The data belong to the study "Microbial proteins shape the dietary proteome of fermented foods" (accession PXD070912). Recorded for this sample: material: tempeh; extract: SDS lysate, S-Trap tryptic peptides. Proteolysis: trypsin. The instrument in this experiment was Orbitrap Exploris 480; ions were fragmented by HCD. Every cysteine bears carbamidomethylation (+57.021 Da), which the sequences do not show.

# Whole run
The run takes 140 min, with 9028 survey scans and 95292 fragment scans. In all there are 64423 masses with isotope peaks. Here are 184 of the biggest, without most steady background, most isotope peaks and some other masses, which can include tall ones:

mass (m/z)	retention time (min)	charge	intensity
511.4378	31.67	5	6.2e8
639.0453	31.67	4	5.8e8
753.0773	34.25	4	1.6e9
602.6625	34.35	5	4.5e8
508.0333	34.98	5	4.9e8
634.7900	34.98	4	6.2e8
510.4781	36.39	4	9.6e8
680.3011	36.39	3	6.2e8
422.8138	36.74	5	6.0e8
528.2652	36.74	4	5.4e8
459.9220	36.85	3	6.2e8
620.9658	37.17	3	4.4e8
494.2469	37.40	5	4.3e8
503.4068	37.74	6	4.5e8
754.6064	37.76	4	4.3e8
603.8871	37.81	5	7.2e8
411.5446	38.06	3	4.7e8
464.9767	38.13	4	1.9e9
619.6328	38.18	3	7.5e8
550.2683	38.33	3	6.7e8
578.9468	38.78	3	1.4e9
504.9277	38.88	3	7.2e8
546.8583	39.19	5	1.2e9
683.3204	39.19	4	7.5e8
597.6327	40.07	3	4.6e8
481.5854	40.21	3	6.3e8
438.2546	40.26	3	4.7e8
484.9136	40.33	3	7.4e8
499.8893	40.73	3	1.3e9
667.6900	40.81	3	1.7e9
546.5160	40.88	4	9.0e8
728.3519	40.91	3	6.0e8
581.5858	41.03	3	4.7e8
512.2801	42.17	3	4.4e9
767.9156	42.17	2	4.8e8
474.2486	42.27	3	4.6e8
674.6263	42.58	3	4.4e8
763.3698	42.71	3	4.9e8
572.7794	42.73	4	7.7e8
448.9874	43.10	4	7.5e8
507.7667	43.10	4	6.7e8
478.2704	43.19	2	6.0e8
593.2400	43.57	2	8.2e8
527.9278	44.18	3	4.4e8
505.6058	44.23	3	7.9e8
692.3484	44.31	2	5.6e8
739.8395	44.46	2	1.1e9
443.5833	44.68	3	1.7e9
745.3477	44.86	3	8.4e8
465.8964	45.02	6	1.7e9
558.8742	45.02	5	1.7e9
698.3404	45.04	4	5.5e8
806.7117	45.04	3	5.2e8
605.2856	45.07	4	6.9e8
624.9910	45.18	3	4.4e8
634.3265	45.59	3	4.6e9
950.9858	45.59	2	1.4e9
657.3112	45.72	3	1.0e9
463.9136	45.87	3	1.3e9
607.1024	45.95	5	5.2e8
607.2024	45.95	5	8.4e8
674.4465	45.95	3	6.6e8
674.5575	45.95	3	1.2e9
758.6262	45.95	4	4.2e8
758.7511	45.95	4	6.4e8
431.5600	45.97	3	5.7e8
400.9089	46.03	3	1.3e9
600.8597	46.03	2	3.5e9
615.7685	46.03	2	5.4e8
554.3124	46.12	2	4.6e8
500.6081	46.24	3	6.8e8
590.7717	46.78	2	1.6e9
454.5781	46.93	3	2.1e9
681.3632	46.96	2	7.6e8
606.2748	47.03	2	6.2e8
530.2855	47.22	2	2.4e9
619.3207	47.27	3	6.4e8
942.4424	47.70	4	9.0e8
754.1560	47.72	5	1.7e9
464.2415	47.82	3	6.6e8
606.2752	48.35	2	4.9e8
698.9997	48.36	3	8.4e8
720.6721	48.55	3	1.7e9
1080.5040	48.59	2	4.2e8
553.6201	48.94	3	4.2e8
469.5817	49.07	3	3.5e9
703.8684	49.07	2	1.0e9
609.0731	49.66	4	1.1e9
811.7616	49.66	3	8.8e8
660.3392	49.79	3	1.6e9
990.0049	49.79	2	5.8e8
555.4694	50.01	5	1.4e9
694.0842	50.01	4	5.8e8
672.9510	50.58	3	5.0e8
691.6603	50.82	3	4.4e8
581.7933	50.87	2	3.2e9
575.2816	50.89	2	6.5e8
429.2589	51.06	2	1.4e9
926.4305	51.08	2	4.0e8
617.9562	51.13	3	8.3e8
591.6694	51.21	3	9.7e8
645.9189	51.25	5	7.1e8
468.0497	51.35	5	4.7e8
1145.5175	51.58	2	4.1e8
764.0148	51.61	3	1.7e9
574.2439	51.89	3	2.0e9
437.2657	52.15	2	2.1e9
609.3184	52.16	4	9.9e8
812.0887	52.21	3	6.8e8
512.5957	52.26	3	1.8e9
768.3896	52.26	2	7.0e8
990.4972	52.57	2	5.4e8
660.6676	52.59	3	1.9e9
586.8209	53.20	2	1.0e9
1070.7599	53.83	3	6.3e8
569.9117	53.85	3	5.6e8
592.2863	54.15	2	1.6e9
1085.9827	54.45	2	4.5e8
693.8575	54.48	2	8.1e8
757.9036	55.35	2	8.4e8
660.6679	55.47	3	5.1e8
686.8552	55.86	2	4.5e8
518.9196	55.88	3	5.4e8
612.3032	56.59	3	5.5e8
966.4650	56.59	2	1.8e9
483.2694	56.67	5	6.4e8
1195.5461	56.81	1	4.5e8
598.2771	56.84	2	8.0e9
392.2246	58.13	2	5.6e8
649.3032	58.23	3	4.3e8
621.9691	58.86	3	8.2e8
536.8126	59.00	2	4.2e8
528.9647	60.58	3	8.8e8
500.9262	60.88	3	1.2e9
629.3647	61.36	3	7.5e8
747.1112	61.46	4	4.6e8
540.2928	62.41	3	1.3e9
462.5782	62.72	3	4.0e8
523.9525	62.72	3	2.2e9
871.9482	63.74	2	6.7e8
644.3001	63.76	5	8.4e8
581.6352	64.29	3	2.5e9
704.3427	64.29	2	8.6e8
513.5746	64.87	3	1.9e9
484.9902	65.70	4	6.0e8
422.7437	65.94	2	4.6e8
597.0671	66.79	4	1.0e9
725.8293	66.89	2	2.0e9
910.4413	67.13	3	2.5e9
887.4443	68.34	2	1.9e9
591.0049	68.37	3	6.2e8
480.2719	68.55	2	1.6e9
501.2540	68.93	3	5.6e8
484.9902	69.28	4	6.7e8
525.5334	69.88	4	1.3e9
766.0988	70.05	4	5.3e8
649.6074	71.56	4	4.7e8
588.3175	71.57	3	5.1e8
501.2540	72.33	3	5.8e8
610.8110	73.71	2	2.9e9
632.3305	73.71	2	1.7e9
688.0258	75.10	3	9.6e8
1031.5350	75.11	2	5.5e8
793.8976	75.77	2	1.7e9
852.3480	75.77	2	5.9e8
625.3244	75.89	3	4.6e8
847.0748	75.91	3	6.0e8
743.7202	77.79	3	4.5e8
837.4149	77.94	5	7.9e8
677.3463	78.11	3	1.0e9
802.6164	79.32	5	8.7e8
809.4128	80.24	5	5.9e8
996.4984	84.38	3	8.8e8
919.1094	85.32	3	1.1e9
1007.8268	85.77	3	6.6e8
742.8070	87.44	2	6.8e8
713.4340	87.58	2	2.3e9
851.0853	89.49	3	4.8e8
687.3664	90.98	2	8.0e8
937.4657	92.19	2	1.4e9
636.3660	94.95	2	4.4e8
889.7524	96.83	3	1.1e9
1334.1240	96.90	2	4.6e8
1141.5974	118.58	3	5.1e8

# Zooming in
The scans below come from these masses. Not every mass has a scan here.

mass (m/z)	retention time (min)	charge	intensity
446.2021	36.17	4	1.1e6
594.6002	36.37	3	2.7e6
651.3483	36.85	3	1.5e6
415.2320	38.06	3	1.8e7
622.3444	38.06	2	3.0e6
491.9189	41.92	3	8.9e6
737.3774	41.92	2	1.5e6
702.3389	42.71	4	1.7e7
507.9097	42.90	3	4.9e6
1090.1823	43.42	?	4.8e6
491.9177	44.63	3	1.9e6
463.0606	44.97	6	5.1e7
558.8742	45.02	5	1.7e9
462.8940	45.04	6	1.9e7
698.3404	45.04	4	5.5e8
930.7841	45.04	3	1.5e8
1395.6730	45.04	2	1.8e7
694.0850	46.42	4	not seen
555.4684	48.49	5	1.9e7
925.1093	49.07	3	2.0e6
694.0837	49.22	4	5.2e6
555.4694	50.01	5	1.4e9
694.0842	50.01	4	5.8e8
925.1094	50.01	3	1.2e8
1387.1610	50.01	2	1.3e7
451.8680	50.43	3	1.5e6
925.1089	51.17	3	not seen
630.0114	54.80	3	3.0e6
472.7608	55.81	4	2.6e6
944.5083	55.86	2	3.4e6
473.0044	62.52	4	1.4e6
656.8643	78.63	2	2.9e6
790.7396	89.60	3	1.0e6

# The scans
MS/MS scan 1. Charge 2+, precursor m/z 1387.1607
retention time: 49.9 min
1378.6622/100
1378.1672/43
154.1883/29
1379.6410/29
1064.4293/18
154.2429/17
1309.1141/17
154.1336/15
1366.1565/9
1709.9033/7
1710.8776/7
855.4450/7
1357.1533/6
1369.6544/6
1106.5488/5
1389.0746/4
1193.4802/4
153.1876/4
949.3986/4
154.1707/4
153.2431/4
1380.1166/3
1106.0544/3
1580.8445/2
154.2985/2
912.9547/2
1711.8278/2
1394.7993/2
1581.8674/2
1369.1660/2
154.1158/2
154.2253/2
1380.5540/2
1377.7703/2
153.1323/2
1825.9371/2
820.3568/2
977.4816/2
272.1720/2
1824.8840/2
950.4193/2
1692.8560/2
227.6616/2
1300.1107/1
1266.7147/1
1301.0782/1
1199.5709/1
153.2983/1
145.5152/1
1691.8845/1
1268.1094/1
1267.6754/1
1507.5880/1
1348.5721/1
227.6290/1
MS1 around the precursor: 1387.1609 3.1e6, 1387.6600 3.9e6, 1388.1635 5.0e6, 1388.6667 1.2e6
Assignments:
m/z 272.17: y2
m/z 1266.71: y10
m/z 1394.80: y11
m/z 1580.84: y13
m/z 1709.90: y14
m/z 855.45: y14 2+
m/z 1824.88: y15
m/z 912.95: y15 2+
m/z 977.48: y16 2+
m/z 1106.05: y18 2+
m/z 820.36: b7
m/z 949.40: b8
m/z 1064.43: b9
m/z 1193.48: b10
m/z 1507.59: b13
m/z 1300.11: b22 2+
m/z 1377.77: y11-NH3
m/z 1691.88: y14-H2O
m/z 1692.86: y14-NH3
m/z 1378.17: parent-H2O 2+
m/z 1378.66: parent-NH3 2+
m/z 1106.55: y18 2+ 13C
Best candidate: (pyro)-QQHGEKEEDEGEQPRPFPFPRPR [90%]

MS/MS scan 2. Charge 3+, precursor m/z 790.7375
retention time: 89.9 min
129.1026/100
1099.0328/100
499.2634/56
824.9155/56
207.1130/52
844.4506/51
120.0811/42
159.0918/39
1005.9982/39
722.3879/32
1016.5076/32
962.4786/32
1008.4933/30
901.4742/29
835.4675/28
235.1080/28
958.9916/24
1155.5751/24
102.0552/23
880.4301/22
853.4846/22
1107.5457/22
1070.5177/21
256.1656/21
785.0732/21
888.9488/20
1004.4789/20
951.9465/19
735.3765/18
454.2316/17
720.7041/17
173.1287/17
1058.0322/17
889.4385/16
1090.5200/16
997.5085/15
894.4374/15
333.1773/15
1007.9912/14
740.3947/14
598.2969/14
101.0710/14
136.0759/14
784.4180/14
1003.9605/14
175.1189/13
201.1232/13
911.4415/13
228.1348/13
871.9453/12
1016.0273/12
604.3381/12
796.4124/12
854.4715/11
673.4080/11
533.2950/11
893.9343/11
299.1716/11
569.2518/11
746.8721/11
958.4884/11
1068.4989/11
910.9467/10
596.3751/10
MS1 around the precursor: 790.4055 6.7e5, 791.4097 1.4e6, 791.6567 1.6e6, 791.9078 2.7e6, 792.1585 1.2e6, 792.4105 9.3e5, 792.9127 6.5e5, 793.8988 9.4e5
Assignments: none
Best candidate: no peptide assigned

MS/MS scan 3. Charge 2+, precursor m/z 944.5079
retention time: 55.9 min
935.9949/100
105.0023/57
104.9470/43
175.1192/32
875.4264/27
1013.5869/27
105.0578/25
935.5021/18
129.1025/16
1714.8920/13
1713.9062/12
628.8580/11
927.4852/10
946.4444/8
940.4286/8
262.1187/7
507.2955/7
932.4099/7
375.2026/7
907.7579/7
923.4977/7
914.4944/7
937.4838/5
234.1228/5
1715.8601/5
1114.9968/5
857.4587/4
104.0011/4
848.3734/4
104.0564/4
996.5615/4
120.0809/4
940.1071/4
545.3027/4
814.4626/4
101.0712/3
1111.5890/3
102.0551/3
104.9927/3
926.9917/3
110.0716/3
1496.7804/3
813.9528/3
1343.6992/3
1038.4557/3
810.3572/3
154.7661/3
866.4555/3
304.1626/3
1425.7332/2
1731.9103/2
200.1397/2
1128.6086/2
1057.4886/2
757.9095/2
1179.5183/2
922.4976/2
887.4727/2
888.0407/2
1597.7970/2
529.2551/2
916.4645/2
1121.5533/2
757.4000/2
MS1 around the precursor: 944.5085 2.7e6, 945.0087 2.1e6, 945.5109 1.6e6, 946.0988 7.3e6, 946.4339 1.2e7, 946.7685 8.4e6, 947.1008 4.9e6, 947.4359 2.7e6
Assignments:
m/z 175.12: y1
m/z 304.16: y2
m/z 545.30: y4
m/z 1013.59: y8
m/z 507.30: y8 2+
m/z 1128.61: y9
m/z 628.86: y10 2+
m/z 757.40: y13 2+
m/z 813.95: y14 2+
m/z 887.47: y15 2+
m/z 262.12: b2
m/z 375.20: b3
m/z 875.43: b8
m/z 1343.70: b12
m/z 1713.91: b15
m/z 857.46: b15 2+
m/z 996.56: y8-NH3
m/z 1111.59: y9-NH3
m/z 1425.73: y12-NH3
m/z 1496.78: y13-NH3
m/z 234.12: a2
m/z 935.50: parent-H2O 2+
m/z 935.99: parent-NH3 2+
m/z 101.07: immonium Q
m/z 102.06: immonium E
m/z 120.08: immonium F
Best candidate: NFLAGEKDNVVRQIER [99%]

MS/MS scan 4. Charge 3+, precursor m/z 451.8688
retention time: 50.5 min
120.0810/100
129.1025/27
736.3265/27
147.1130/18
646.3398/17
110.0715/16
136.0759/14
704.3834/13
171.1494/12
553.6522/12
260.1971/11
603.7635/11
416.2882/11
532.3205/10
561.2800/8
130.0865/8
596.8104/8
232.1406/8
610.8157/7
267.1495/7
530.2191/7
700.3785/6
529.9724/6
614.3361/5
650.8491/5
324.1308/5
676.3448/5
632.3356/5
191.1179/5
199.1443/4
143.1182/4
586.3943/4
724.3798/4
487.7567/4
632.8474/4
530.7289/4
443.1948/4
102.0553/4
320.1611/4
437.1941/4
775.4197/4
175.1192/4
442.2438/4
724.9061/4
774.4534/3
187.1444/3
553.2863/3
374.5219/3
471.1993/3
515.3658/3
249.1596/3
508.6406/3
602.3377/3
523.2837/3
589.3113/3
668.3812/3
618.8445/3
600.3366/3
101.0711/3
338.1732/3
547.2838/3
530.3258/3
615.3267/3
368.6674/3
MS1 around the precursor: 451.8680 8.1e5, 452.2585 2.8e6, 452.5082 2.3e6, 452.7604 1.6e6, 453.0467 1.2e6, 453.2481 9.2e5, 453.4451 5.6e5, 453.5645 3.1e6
Assignments:
m/z 175.12: y1
m/z 232.14: y2
m/z 736.33: y6
m/z 368.67: y6 2+
m/z 437.19: y7 2+
m/z 603.76: y10 2+
m/z 267.15: a2
m/z 324.13: int DAH
m/z 471.20: int FDAH
m/z 102.06: immonium E
m/z 110.07: immonium H
m/z 120.08: immonium F
m/z 136.08: immonium Y
Best candidate: FFDAHPEYDGR [99%]

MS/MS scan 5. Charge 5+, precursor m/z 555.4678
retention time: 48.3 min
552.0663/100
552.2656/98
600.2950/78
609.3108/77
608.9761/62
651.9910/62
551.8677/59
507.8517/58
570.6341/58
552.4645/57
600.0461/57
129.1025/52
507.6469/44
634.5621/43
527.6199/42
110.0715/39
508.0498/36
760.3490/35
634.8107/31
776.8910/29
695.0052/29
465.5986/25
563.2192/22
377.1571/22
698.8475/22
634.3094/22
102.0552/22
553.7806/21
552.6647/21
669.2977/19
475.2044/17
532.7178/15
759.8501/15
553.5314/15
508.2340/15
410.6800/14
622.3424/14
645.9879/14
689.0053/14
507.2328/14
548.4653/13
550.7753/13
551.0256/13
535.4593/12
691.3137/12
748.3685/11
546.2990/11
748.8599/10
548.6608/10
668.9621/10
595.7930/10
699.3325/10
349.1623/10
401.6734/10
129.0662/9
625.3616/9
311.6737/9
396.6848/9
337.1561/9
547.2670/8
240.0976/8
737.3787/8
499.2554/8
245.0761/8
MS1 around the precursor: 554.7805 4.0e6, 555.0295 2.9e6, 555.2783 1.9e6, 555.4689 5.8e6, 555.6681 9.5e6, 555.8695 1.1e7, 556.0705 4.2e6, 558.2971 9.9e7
Assignments:
m/z 465.60: y11 3+
m/z 527.62: y13 3+
m/z 570.63: y14 3+
m/z 608.98: y15 3+
m/z 651.99: y16 3+
m/z 695.01: y17 3+
m/z 507.65: y21 5+
m/z 240.10: b2
m/z 377.16: b3
m/z 563.22: b5
m/z 691.31: b6
m/z 410.68: b7 2+
m/z 475.20: b8 2+
m/z 532.72: b9 2+
m/z 668.96: b17 3+
m/z 337.16: b6-H2O 2+
m/z 401.67: b7-H2O 2+
m/z 349.16: a3
m/z 551.87: parent-H2O 5+
m/z 552.07: parent-NH3 5+
m/z 102.06: immonium E
m/z 110.07: immonium H
m/z 507.85: y21 5+ 13C
m/z 508.05: y21 5+ 13C2
m/z 552.27: parent-NH3 5+ 13C
m/z 552.46: parent-NH3 5+ 13C2
m/z 552.66: parent-NH3 5+ 13C3
m/z 609.31: y15 3+ 13C
m/z 669.30: b17 3+ 13C
Best candidate: (pyro)-QQHGEKEEDEGEQPRPFPFPRPR [90%]

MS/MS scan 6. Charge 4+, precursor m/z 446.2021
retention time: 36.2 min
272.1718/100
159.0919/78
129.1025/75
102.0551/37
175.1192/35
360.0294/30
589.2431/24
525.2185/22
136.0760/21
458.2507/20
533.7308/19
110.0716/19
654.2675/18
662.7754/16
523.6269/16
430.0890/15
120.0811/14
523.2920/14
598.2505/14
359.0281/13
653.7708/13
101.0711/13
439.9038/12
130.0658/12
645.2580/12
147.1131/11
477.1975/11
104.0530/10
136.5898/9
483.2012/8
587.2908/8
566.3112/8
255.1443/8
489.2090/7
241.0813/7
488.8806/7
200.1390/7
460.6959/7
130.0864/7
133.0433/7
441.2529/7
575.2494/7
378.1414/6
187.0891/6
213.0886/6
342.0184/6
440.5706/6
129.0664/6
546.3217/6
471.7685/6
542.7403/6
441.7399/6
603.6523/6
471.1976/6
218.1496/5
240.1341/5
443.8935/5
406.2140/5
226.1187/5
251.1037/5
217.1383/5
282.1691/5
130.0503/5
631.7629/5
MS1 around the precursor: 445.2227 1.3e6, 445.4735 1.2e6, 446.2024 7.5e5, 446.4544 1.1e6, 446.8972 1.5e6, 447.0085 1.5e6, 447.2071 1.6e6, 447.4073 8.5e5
Assignments:
m/z 175.12: y1
m/z 272.17: y2
m/z 136.59: y2 2+
m/z 458.25: y3
m/z 587.29: y4
m/z 598.25: b9 2+
m/z 662.78: b10 2+
m/z 255.14: y2-NH3
m/z 241.08: b2-H2O
m/z 378.14: b3-H2O
m/z 460.70: b7-H2O 2+
m/z 525.22: b8-H2O 2+
m/z 589.24: b9-H2O 2+
m/z 653.77: b10-H2O 2+
m/z 654.27: b10-NH3 2+
m/z 102.06: a1
m/z 101.07: immonium Q
m/z 110.07: immonium H
m/z 159.09: immonium W
Best candidate: EEHEQREEQEWPR [75%]

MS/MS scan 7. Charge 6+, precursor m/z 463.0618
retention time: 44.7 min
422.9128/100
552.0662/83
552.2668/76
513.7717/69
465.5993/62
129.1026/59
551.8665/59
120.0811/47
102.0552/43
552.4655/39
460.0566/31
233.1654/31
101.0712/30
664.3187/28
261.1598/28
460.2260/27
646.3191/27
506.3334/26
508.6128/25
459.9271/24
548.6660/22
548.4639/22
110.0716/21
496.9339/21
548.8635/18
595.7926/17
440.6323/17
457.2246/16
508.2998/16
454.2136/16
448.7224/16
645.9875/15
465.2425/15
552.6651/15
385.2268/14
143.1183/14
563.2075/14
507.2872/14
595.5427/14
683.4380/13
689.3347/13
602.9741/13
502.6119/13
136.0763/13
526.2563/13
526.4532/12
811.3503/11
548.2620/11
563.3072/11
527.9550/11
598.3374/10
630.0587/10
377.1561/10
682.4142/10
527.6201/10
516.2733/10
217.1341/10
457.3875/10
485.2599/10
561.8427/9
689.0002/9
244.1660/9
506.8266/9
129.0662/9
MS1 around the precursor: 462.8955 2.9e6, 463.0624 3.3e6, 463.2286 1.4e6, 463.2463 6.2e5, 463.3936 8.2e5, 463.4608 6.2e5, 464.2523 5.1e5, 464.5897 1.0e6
Assignments: none
Best candidate: not identified

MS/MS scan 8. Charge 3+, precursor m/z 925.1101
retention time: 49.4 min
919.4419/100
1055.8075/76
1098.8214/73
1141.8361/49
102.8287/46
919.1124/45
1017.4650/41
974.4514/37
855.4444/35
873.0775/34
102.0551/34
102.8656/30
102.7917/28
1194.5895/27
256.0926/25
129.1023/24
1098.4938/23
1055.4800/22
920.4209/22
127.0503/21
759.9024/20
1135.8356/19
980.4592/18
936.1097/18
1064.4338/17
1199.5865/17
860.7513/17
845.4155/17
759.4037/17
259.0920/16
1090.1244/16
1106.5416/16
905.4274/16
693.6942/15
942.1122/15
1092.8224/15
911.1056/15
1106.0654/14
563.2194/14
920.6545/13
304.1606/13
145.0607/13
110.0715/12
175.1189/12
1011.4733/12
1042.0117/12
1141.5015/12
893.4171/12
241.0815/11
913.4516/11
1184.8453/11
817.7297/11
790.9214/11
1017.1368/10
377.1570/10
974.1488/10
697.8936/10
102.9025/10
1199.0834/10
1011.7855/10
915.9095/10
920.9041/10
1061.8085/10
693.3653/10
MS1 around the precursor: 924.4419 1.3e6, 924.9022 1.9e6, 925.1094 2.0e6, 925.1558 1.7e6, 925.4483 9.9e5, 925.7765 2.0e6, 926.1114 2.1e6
Same neutral mass as scan 1, in a different charge state. Shared peaks include that scan's b9, y14 2+ and y18 2+.
Assignments:
m/z 175.12: y1
m/z 697.89: y11 2+
m/z 790.92: y13 2+
m/z 855.44: y14 2+
m/z 1042.01: y17 2+
m/z 1106.07: y18 2+
m/z 1199.08: y20 2+
m/z 845.42: y21 3+
m/z 377.16: b3
m/z 563.22: b5
m/z 1064.43: b9
m/z 920.90: b16-NH3 2+
m/z 919.11: parent-H2O 3+
m/z 919.44: parent-NH3 3+
m/z 102.06: immonium E
m/z 110.07: immonium H
m/z 1199.59: y20 2+ 13C
Best candidate: (pyro)-QQHGEKEEDEGEQPRPFPFPRPR [90%]

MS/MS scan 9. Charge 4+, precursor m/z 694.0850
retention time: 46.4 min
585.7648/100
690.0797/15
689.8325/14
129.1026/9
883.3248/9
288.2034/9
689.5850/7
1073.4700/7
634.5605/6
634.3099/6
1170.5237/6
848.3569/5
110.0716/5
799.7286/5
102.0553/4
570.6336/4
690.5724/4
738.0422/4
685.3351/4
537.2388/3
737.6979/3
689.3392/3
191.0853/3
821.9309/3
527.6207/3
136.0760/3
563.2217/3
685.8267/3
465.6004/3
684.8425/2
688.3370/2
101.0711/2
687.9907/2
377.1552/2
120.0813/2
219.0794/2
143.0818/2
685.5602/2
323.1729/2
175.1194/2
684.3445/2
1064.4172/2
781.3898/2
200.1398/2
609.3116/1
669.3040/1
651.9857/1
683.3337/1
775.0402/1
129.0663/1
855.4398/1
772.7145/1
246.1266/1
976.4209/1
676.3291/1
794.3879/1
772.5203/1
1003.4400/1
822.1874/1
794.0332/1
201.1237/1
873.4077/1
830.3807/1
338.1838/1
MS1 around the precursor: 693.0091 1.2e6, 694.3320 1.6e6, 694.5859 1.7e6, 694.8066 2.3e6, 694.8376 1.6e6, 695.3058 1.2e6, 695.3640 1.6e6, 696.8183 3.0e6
Assignments: none
Best candidate: unidentified

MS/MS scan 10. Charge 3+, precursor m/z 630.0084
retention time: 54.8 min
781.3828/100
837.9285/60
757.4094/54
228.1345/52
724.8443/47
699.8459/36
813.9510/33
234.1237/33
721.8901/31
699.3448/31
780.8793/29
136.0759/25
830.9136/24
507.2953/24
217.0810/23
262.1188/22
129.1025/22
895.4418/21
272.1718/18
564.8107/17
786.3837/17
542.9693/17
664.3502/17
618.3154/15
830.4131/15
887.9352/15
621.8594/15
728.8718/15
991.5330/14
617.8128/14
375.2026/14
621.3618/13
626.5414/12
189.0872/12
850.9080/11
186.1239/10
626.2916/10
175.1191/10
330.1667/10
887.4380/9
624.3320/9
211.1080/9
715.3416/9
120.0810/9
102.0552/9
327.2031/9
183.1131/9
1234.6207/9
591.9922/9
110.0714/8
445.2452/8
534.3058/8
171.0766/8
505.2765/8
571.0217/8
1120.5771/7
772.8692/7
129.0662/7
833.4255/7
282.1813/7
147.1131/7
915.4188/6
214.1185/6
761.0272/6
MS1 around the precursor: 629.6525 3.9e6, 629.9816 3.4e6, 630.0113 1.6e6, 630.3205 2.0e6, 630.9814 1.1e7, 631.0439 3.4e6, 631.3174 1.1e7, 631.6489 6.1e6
The same neutral mass as scan 3, in a different charge state. The peaks in common include that scan's b2, b3, y1, y8 2+, y13 2+ and y14 2+.
Assignments:
m/z 175.12: y1
m/z 507.30: y8 2+
m/z 564.81: y9 2+
m/z 721.89: y12 2+
m/z 757.41: y13 2+
m/z 505.28: y13 3+
m/z 813.95: y14 2+
m/z 542.97: y14 3+
m/z 591.99: y15 3+
m/z 262.12: b2
m/z 375.20: b3
m/z 234.12: a2
m/z 624.33: parent-NH3 3+
m/z 102.06: immonium E
m/z 120.08: immonium F
Best candidate: NFLAGEKDNVVRQIER [90%]

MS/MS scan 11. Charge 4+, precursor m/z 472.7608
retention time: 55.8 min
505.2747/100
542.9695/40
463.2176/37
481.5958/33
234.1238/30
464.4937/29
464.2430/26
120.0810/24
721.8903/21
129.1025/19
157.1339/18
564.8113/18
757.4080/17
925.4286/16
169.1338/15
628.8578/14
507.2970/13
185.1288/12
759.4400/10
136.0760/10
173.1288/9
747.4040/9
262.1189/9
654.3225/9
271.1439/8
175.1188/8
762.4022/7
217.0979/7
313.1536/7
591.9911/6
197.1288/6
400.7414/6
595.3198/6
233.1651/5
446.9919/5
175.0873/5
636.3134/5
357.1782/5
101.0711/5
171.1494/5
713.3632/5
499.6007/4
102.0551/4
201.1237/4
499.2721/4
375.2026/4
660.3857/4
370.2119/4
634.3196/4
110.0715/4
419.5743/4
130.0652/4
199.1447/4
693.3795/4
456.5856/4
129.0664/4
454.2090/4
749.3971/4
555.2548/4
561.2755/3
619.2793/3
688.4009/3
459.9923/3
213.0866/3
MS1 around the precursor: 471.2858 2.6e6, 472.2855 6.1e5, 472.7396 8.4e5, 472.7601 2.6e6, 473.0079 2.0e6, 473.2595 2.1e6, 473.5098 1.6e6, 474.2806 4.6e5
The same neutral mass as scan 10, at another charge. The peaks in common include scan 10's y1, y8 2+, y9 2+, y12 2+, y13 2+, y13 3+, y14 3+ and y15 3+.
Assignments:
m/z 175.12: y1
m/z 400.74: y6 2+
m/z 507.30: y8 2+
m/z 564.81: y9 2+
m/z 628.86: y10 2+
m/z 419.57: y10 3+
m/z 693.38: y11 2+
m/z 721.89: y12 2+
m/z 481.60: y12 3+
m/z 757.41: y13 2+
m/z 505.27: y13 3+
m/z 542.97: y14 3+
m/z 591.99: y15 3+
m/z 262.12: b2
m/z 375.20: b3
m/z 234.12: a2
m/z 129.07: int AG
m/z 157.13: int LA-CO
m/z 171.15: int VV-CO
m/z 185.13: int LA
m/z 199.14: int VV
m/z 101.07: immonium Q
m/z 102.06: immonium E
m/z 120.08: immonium F
Best candidate: NFLAGEKDNVVRQIER [90%]

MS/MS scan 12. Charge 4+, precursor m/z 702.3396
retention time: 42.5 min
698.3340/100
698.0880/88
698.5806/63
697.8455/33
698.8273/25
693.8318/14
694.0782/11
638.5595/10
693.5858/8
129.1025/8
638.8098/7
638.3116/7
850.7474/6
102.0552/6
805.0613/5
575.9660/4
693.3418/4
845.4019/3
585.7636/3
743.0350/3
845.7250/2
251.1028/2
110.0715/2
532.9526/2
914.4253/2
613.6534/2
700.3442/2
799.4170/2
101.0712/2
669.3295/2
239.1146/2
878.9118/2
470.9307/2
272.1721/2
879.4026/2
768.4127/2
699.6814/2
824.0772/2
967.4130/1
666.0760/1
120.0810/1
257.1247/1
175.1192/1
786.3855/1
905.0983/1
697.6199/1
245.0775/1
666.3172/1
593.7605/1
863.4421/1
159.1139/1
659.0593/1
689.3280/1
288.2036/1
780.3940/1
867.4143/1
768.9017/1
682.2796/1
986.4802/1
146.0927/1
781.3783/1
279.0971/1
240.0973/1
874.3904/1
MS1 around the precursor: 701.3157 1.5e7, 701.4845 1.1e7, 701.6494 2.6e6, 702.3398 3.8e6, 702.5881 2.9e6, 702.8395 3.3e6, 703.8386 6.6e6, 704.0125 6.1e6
Assignments:
m/z 175.12: y1
m/z 272.17: y2
m/z 470.93: y11 3+
m/z 532.95: y13 3+
m/z 863.44: y14 2+
m/z 575.97: y14 3+
m/z 700.34: y17 3+
m/z 743.04: y18 3+
m/z 805.06: y20 3+
m/z 850.75: y21 3+
m/z 638.31: y21 4+
m/z 257.12: b2
m/z 845.73: b21 3+
m/z 768.41: y6-NH3
m/z 239.11: b2-H2O
m/z 240.10: b2-NH3
m/z 101.07: a1
m/z 698.09: parent-NH3 4+
m/z 102.06: immonium E
m/z 110.07: immonium H
m/z 120.08: immonium F
m/z 638.56: y21 4+ 13C
m/z 638.81: y21 4+ 13C2
m/z 698.33: parent-NH3 4+ 13C
m/z 698.58: parent-NH3 4+ 13C2
m/z 698.83: parent-NH3 4+ 13C3
Best candidate: QQHGEKEEDEGEQPRPFP(ox)FPRPR [15%]; else QQHGEKEEDEGEQPRPFPFP(ox)RPR [15%]
The peaks do not settle the modification site.

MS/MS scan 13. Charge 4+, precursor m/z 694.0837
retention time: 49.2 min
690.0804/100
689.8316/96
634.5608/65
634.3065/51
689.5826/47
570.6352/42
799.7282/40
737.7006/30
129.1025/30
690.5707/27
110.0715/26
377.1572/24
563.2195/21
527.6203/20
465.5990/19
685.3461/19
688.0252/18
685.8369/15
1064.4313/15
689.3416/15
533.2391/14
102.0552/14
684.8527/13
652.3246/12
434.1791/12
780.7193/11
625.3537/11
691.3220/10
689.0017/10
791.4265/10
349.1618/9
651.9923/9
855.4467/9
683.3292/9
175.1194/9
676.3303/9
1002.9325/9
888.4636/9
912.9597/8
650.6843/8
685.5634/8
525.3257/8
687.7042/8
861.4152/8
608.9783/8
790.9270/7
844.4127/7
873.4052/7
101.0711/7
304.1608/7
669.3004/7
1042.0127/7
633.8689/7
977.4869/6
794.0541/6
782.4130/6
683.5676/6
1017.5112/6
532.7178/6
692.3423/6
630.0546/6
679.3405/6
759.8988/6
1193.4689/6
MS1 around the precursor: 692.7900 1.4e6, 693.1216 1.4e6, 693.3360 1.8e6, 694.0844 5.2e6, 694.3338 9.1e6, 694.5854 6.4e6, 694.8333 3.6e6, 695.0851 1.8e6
Same neutral mass as scan 1, in a different charge state. Recurring here: scan 1's b9, b10, y14 2+, y15 2+ and y16 2+.
Assignments:
m/z 175.12: y1
m/z 525.33: y4
m/z 633.87: y10 2+
m/z 465.60: y11 3+
m/z 790.93: y13 2+
m/z 527.62: y13 3+
m/z 855.45: y14 2+
m/z 570.64: y14 3+
m/z 912.96: y15 2+
m/z 608.98: y15 3+
m/z 977.49: y16 2+
m/z 651.99: y16 3+
m/z 1042.01: y17 2+
m/z 737.70: y18 3+
m/z 780.72: y19 3+
m/z 799.73: y20 3+
m/z 634.31: y21 4+
m/z 377.16: b3
m/z 434.18: b4
m/z 563.22: b5
m/z 691.32: b6
m/z 1064.43: b9
m/z 532.72: b9 2+
m/z 1193.47: b10
m/z 1002.93: b17 2+
m/z 625.35: y10-NH3 2+
m/z 782.41: y13-NH3 2+
m/z 349.16: a3
m/z 689.58: parent-H2O 4+
m/z 689.83: parent-NH3 4+
m/z 101.07: immonium Q
m/z 102.06: immonium E
m/z 110.07: immonium H
m/z 634.56: y21 4+ 13C
m/z 652.32: y16 3+ 13C
m/z 690.08: parent-NH3 4+ 13C
m/z 791.43: y13 2+ 13C
Best candidate: (pyro)-QQHGEKEEDEGEQPRPFPFPRPR [99%]

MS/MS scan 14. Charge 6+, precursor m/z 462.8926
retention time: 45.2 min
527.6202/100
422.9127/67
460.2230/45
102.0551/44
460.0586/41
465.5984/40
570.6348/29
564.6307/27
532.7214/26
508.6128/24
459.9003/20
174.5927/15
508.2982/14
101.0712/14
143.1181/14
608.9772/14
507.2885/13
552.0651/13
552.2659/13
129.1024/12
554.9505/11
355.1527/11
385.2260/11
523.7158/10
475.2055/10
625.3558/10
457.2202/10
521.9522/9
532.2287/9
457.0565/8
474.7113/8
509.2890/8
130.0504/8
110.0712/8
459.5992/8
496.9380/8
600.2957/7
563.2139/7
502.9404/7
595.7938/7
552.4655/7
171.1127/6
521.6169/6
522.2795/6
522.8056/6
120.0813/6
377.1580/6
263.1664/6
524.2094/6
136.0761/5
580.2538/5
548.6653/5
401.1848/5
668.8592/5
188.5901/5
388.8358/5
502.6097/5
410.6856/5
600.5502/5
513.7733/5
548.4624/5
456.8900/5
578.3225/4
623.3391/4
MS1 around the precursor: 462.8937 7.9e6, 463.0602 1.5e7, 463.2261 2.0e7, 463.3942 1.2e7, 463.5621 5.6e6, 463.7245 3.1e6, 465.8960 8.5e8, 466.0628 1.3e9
Assignments:
m/z 263.17: y4 2+
m/z 385.23: y6 2+
m/z 507.29: y8 2+
m/z 422.91: y10 3+
m/z 465.60: y11 3+
m/z 508.61: y12 3+
m/z 527.62: y13 3+
m/z 570.63: y14 3+
m/z 608.98: y15 3+
m/z 580.25: b5
m/z 474.71: b8 2+
m/z 532.23: b9 2+
m/z 355.15: b9 3+
m/z 508.30: y4-NH3
m/z 625.36: y10-NH3 2+
m/z 377.16: b3-NH3
m/z 188.59: b3-H2O 2+
m/z 401.18: b7-H2O 2+
m/z 523.72: b9-NH3 2+
m/z 101.07: a1
m/z 460.06: parent-NH3 6+
m/z 102.06: immonium E
m/z 110.07: immonium H
m/z 120.08: immonium F
m/z 460.22: parent-NH3 6+ 13C
Best candidate: QQHGEKE(-h2o)EDEGEQPRPFPFPRPR [10%]; else QQHGEKEE(-h2o)DEGEQPRPFPFPRPR [10%]; else QQHGEKEED(-h2o)EGEQPRPFPFPRPR [5%]
The peaks do not settle the modification site.

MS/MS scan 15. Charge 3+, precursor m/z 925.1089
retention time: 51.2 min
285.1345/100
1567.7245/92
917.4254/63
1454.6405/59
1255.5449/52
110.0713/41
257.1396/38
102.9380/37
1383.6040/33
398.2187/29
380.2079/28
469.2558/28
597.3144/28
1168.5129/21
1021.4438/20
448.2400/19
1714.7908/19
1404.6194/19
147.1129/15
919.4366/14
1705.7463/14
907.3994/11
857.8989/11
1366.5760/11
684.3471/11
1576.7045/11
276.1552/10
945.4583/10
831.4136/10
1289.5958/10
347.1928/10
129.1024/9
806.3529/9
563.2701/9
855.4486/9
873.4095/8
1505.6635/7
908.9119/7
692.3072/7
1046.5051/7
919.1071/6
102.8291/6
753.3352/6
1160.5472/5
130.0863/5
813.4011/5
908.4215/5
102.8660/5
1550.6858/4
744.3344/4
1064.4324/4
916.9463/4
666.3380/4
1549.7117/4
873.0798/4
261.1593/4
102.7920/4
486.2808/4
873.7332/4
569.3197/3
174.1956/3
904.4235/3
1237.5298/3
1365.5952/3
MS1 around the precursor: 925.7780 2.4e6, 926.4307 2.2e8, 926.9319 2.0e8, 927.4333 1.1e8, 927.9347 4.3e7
Assignments:
m/z 855.45: y14 2+
m/z 1064.43: b9
m/z 919.11: parent-H2O 3+
m/z 919.44: parent-NH3 3+
m/z 110.07: immonium H
Best candidate: Q(-nh3)QHGEKEEDEGEQPRPFPFPRPR [20%]; else QQ(-nh3)HGEKEEDEGEQPRPFPFPRPR [20%]
The peaks do not settle the modification site.

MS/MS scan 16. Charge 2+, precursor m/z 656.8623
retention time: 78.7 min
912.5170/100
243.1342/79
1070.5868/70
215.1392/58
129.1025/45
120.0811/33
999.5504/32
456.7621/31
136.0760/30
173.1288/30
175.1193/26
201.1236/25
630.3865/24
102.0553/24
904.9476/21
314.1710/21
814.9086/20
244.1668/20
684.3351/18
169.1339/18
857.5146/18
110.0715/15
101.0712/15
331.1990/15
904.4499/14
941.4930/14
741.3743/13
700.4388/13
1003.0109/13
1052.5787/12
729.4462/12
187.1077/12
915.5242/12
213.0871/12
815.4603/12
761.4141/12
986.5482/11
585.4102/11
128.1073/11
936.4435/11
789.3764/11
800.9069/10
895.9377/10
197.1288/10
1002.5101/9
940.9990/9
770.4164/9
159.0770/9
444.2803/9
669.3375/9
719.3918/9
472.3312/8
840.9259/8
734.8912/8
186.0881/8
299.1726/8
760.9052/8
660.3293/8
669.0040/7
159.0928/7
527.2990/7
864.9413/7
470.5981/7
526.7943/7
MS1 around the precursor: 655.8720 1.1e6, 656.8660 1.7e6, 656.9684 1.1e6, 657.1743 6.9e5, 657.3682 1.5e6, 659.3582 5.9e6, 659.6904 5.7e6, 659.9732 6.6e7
Assignments:
m/z 175.12: y1
m/z 585.41: y5
m/z 700.44: y6
m/z 815.46: y7
m/z 912.52: y8
m/z 456.76: y8 2+
m/z 999.55: y9
m/z 1070.59: y10
m/z 243.13: b2
m/z 314.17: b3
m/z 1052.58: y10-H2O
m/z 526.79: y10-H2O 2+
m/z 215.14: a2
m/z 159.08: int AS
m/z 213.09: int PD
m/z 102.06: immonium E
m/z 527.30: y10-H2O 2+ 13C
Best candidate: LEASPDDIALLR [99%]

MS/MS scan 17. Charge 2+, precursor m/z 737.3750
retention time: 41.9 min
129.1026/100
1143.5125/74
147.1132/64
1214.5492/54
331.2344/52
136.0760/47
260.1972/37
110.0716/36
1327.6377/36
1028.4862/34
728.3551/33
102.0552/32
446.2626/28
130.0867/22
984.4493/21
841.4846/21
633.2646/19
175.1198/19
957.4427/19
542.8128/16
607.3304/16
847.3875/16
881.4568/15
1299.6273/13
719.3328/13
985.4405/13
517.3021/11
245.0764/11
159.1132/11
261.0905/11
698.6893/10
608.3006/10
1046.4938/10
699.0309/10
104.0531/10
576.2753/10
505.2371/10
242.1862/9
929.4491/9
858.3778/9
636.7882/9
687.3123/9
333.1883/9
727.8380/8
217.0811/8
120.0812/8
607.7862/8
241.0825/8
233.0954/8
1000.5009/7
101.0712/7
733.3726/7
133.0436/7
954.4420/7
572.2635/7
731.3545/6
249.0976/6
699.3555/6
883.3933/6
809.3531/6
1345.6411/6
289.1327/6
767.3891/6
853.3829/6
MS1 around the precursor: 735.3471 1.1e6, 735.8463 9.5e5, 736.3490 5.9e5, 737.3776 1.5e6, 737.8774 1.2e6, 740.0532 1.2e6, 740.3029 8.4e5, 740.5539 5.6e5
Assignments:
m/z 147.11: y1
m/z 260.20: y2
m/z 331.23: y3
m/z 446.26: y4
m/z 517.30: y5
m/z 841.48: y9
m/z 542.81: y11 2+
m/z 607.33: y12 2+
m/z 261.09: b2
m/z 633.26: b5
m/z 858.38: b8
m/z 957.44: b9
m/z 1028.49: b10
m/z 1143.51: b11
m/z 572.26: b11 2+
m/z 1214.55: b12
m/z 607.79: b12 2+
m/z 1327.64: b13
m/z 129.10: y1-H2O
m/z 130.09: y1-NH3
m/z 242.19: y2-H2O
m/z 233.10: a2
m/z 929.45: a9
m/z 217.08: int ES
m/z 102.06: immonium E
m/z 104.05: immonium M
Best candidate: MEESRPGAVADALK [99%]

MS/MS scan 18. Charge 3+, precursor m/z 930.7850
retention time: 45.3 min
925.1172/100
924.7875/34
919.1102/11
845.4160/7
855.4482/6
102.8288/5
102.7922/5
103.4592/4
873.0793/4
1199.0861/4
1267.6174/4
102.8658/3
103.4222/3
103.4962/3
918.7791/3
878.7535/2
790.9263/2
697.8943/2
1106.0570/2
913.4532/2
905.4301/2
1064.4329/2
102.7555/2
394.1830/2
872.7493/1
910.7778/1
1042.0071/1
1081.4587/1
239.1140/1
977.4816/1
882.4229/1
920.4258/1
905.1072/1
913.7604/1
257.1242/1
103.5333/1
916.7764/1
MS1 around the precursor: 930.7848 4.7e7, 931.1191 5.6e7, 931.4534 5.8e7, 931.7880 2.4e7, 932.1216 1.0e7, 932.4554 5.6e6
Relative to scan 8, the neutral mass is about 17.02 Da heavier. Recurring here: that scan's y11 2+, y13 2+, y14 2+, y17 2+, y18 2+, y20 2+ and y21 3+. Shifted by that mass: that scan's b3 to 394.18, b9 to 1081.46.
Assignments:
m/z 697.89: y11 2+
m/z 790.93: y13 2+
m/z 855.45: y14 2+
m/z 977.48: y16 2+
m/z 1042.01: y17 2+
m/z 1106.06: y18 2+
m/z 1199.09: y20 2+
m/z 1267.62: y21 2+
m/z 845.42: y21 3+
m/z 257.12: b2
m/z 394.18: b3
m/z 1081.46: b9
m/z 239.11: b2-H2O
m/z 1064.43: b9-NH3
m/z 924.79: parent-H2O 3+
m/z 925.12: parent-NH3 3+
Best candidate: QQHGEKEEDEGEQPRPFPFPRPR [90%]

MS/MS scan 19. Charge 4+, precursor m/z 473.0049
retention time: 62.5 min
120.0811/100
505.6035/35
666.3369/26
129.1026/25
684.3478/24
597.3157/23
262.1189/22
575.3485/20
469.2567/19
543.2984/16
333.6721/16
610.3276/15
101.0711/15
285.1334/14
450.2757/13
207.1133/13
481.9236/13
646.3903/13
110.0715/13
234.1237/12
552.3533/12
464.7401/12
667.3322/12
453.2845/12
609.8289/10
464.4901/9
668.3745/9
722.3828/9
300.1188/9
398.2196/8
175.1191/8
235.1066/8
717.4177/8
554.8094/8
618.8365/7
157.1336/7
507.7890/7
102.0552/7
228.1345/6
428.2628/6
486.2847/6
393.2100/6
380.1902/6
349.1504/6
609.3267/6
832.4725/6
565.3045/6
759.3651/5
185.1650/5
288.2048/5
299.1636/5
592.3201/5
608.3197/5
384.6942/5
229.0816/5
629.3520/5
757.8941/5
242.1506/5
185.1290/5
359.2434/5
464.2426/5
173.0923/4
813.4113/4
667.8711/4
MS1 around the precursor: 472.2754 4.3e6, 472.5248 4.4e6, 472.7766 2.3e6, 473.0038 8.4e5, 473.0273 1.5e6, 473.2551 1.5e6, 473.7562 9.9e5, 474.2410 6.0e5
Compared with scan 11, this peptide measures about 0.98 Da heavier. Shared peaks include that scan's b2 and y1. Shifted by that mass, divided by the ion's charge: that scan's y8 2+ to 507.79, y9 2+ to 565.30, y10 2+ to 629.35, y12 2+ to 722.38, y12 3+ to 481.92.
Assignments:
m/z 175.12: y1
m/z 450.28: y7 2+
m/z 507.79: y8 2+
m/z 565.30: y9 2+
m/z 629.35: y10 2+
m/z 722.38: y12 2+
m/z 481.92: y12 3+
m/z 757.89: y13 2+
m/z 505.60: y13 3+
m/z 543.30: y14 3+
m/z 592.32: y15 3+
m/z 262.12: b2
m/z 234.12: a2
m/z 242.15: int LAG
m/z 101.07: immonium Q
m/z 102.06: immonium E
m/z 120.08: immonium F
Best candidate: NFLAGEKDN(deam)VVRQIER [95%]

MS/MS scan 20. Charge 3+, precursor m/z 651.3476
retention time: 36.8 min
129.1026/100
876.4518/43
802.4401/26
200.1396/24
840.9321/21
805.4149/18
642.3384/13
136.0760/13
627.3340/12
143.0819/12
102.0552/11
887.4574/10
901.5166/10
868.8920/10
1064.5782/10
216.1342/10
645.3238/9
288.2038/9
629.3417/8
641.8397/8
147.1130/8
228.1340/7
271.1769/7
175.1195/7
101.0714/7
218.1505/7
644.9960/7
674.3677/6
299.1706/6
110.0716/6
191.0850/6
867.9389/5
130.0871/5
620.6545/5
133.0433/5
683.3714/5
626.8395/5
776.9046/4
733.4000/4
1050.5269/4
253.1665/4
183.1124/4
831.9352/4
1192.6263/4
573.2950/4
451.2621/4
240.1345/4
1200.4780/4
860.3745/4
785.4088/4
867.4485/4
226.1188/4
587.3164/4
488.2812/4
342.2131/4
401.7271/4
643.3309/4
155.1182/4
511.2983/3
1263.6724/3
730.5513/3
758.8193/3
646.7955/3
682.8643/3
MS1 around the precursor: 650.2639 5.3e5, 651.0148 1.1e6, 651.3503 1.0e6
Assignments:
m/z 147.11: y1
m/z 218.15: y2
m/z 488.28: y5
m/z 802.44: y8
m/z 401.73: y8 2+
m/z 901.52: y9
m/z 451.26: y9 2+
m/z 1064.58: y10
m/z 1192.63: y11
m/z 1263.67: y12
m/z 682.86: y13 2+
m/z 776.90: y15 2+
m/z 805.41: y16 2+
m/z 840.93: y17 2+
m/z 876.45: y18 2+
m/z 627.33: y19 3+
m/z 200.14: b2
m/z 271.18: b3
m/z 342.21: b4
m/z 587.32: b7
m/z 887.46: b10
m/z 1050.53: b11
m/z 867.45: b18 2+
m/z 129.10: y1-H2O
m/z 130.09: y1-NH3
m/z 785.41: y8-NH3
m/z 831.94: y17-H2O 2+
m/z 867.94: y18-NH3 2+
m/z 183.11: b2-NH3
m/z 253.17: b3-H2O
m/z 143.08: int AA
m/z 101.07: immonium Q
m/z 102.06: immonium E
m/z 136.08: immonium Y
m/z 683.37: y13 2+ 13C
Best candidate: AKAAGSTTAQYVGEKAAQAK at M+1 [99%]

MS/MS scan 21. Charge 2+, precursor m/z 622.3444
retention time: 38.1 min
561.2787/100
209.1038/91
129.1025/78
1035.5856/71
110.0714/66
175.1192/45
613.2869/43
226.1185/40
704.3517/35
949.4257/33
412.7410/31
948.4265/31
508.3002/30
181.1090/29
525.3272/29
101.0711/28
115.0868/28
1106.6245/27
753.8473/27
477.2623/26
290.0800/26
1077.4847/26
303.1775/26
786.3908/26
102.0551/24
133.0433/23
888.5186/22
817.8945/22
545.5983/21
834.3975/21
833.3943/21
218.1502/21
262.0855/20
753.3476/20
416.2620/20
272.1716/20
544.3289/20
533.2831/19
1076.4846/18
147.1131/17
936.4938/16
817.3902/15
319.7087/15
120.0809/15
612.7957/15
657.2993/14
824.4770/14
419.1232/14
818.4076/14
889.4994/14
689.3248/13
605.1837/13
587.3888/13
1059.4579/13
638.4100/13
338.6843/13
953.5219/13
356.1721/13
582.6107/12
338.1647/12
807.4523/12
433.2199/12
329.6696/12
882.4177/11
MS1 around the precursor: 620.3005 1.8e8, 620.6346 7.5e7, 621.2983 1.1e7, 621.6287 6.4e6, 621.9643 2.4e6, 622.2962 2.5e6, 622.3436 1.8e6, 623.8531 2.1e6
Assignments:
m/z 147.11: y1
m/z 218.15: y2
m/z 587.39: y5
m/z 888.52: y8
m/z 1035.59: y9
m/z 1106.62: y10
m/z 209.10: b2
m/z 356.17: b3
m/z 657.30: b6
m/z 129.10: y1-H2O
m/z 338.16: b3-H2O
m/z 181.11: a2
m/z 101.07: immonium Q
m/z 110.07: immonium H
m/z 120.08: immonium F
Best candidate: HAFSVDKQIAK [99%]

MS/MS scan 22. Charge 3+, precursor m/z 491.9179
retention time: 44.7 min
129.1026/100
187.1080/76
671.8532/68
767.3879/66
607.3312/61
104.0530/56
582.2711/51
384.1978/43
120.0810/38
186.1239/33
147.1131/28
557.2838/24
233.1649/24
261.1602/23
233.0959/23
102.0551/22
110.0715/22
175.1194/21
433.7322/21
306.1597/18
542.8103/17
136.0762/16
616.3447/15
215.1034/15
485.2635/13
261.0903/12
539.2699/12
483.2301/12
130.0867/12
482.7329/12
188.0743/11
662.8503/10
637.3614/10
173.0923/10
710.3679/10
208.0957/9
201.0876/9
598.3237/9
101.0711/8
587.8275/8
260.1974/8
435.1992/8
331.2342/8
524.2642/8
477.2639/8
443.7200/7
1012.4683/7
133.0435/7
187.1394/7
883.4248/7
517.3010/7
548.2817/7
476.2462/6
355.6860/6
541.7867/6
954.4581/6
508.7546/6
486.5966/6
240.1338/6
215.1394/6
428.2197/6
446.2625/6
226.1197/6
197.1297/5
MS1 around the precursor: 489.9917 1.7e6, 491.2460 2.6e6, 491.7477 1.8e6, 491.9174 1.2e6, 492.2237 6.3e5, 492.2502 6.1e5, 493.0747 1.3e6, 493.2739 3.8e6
Same neutral mass as scan 17, in a different charge state, but 3 min later. Recurring here: that scan's b2, y1, y2, y3, y4, y5, y11 2+ and y12 2+.
Assignments:
m/z 147.11: y1
m/z 260.20: y2
m/z 331.23: y3
m/z 446.26: y4
m/z 517.30: y5
m/z 542.81: y11 2+
m/z 607.33: y12 2+
m/z 671.85: y13 2+
m/z 261.09: b2
m/z 129.10: y1-H2O
m/z 130.09: y1-NH3
m/z 598.32: y12-H2O 2+
m/z 662.85: y13-H2O 2+
m/z 233.10: a2
m/z 226.12: int PGA
m/z 102.06: immonium E
m/z 104.05: immonium M
Best candidate: MEESRPGAVADALK [99%]

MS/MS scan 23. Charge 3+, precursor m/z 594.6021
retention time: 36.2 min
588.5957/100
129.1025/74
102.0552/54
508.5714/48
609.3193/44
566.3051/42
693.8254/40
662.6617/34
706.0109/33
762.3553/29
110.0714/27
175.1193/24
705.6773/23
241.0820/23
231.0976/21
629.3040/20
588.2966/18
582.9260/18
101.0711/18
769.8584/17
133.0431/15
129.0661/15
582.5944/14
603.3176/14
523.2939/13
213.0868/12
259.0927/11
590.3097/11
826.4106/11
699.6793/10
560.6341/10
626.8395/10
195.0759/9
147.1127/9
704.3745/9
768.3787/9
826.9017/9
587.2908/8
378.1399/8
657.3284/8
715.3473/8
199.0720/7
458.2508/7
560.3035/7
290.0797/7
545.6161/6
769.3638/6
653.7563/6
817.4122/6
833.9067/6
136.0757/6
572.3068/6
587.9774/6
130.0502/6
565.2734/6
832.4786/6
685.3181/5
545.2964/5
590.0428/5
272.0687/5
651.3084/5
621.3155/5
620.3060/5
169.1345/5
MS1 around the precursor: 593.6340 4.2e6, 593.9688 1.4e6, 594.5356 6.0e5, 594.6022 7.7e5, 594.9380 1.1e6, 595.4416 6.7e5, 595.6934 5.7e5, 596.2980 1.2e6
Assignments:
m/z 175.12: y1
m/z 458.25: y3
m/z 587.29: y4
m/z 715.35: y5
m/z 565.27: y8 2+
m/z 629.30: y9 2+
m/z 693.83: y10 2+
m/z 762.36: y11 2+
m/z 508.57: y11 3+
m/z 259.09: b2
m/z 685.32: y10-NH3 2+
m/z 241.08: b2-H2O
m/z 378.14: b3-H2O
m/z 102.06: a1
m/z 231.10: a2
m/z 588.60: parent-H2O 3+
m/z 101.07: immonium Q
m/z 110.07: immonium H
Best candidate: EEHEQREEQEWPR [99%]

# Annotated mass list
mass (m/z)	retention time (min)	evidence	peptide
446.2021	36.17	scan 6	EEHEQREEQEWPR (uncertain)
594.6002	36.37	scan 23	EEHEQREEQEWPR
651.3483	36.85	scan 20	AKAAGSTTAQYVGEKAAQAK at M+1
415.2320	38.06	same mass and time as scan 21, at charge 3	HAFSVDKQIAK
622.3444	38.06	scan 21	HAFSVDKQIAK
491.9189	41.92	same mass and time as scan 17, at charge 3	MEESRPGAVADALK
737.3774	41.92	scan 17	MEESRPGAVADALK
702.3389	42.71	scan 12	QQHGEKEEDEGEQPRPFP(ox)FPRPR (only a guess)
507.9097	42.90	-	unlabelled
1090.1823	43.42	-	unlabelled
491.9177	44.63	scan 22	MEESRPGAVADALK
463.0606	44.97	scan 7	unlabelled
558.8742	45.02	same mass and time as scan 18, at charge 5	QQHGEKEEDEGEQPRPFPFPRPR
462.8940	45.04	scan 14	QQHGEKE(-h2o)EDEGEQPRPFPFPRPR (only a guess)
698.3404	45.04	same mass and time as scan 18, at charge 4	QQHGEKEEDEGEQPRPFPFPRPR
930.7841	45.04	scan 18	QQHGEKEEDEGEQPRPFPFPRPR
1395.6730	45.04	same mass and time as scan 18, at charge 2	QQHGEKEEDEGEQPRPFPFPRPR
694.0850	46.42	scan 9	unlabelled
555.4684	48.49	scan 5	(pyro)-QQHGEKEEDEGEQPRPFPFPRPR
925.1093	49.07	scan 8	(pyro)-QQHGEKEEDEGEQPRPFPFPRPR
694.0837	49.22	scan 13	(pyro)-QQHGEKEEDEGEQPRPFPFPRPR
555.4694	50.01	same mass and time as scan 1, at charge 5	(pyro)-QQHGEKEEDEGEQPRPFPFPRPR
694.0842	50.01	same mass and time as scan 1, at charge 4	(pyro)-QQHGEKEEDEGEQPRPFPFPRPR
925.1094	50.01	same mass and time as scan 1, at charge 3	(pyro)-QQHGEKEEDEGEQPRPFPFPRPR
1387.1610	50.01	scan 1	(pyro)-QQHGEKEEDEGEQPRPFPFPRPR
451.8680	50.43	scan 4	FFDAHPEYDGR
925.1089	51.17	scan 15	Q(-nh3)QHGEKEEDEGEQPRPFPFPRPR (only a guess)
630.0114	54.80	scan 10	NFLAGEKDNVVRQIER
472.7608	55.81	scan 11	NFLAGEKDNVVRQIER
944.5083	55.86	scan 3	NFLAGEKDNVVRQIER
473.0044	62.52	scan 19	NFLAGEKDN(deam)VVRQIER
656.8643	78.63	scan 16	LEASPDDIALLR
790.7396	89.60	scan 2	unlabelled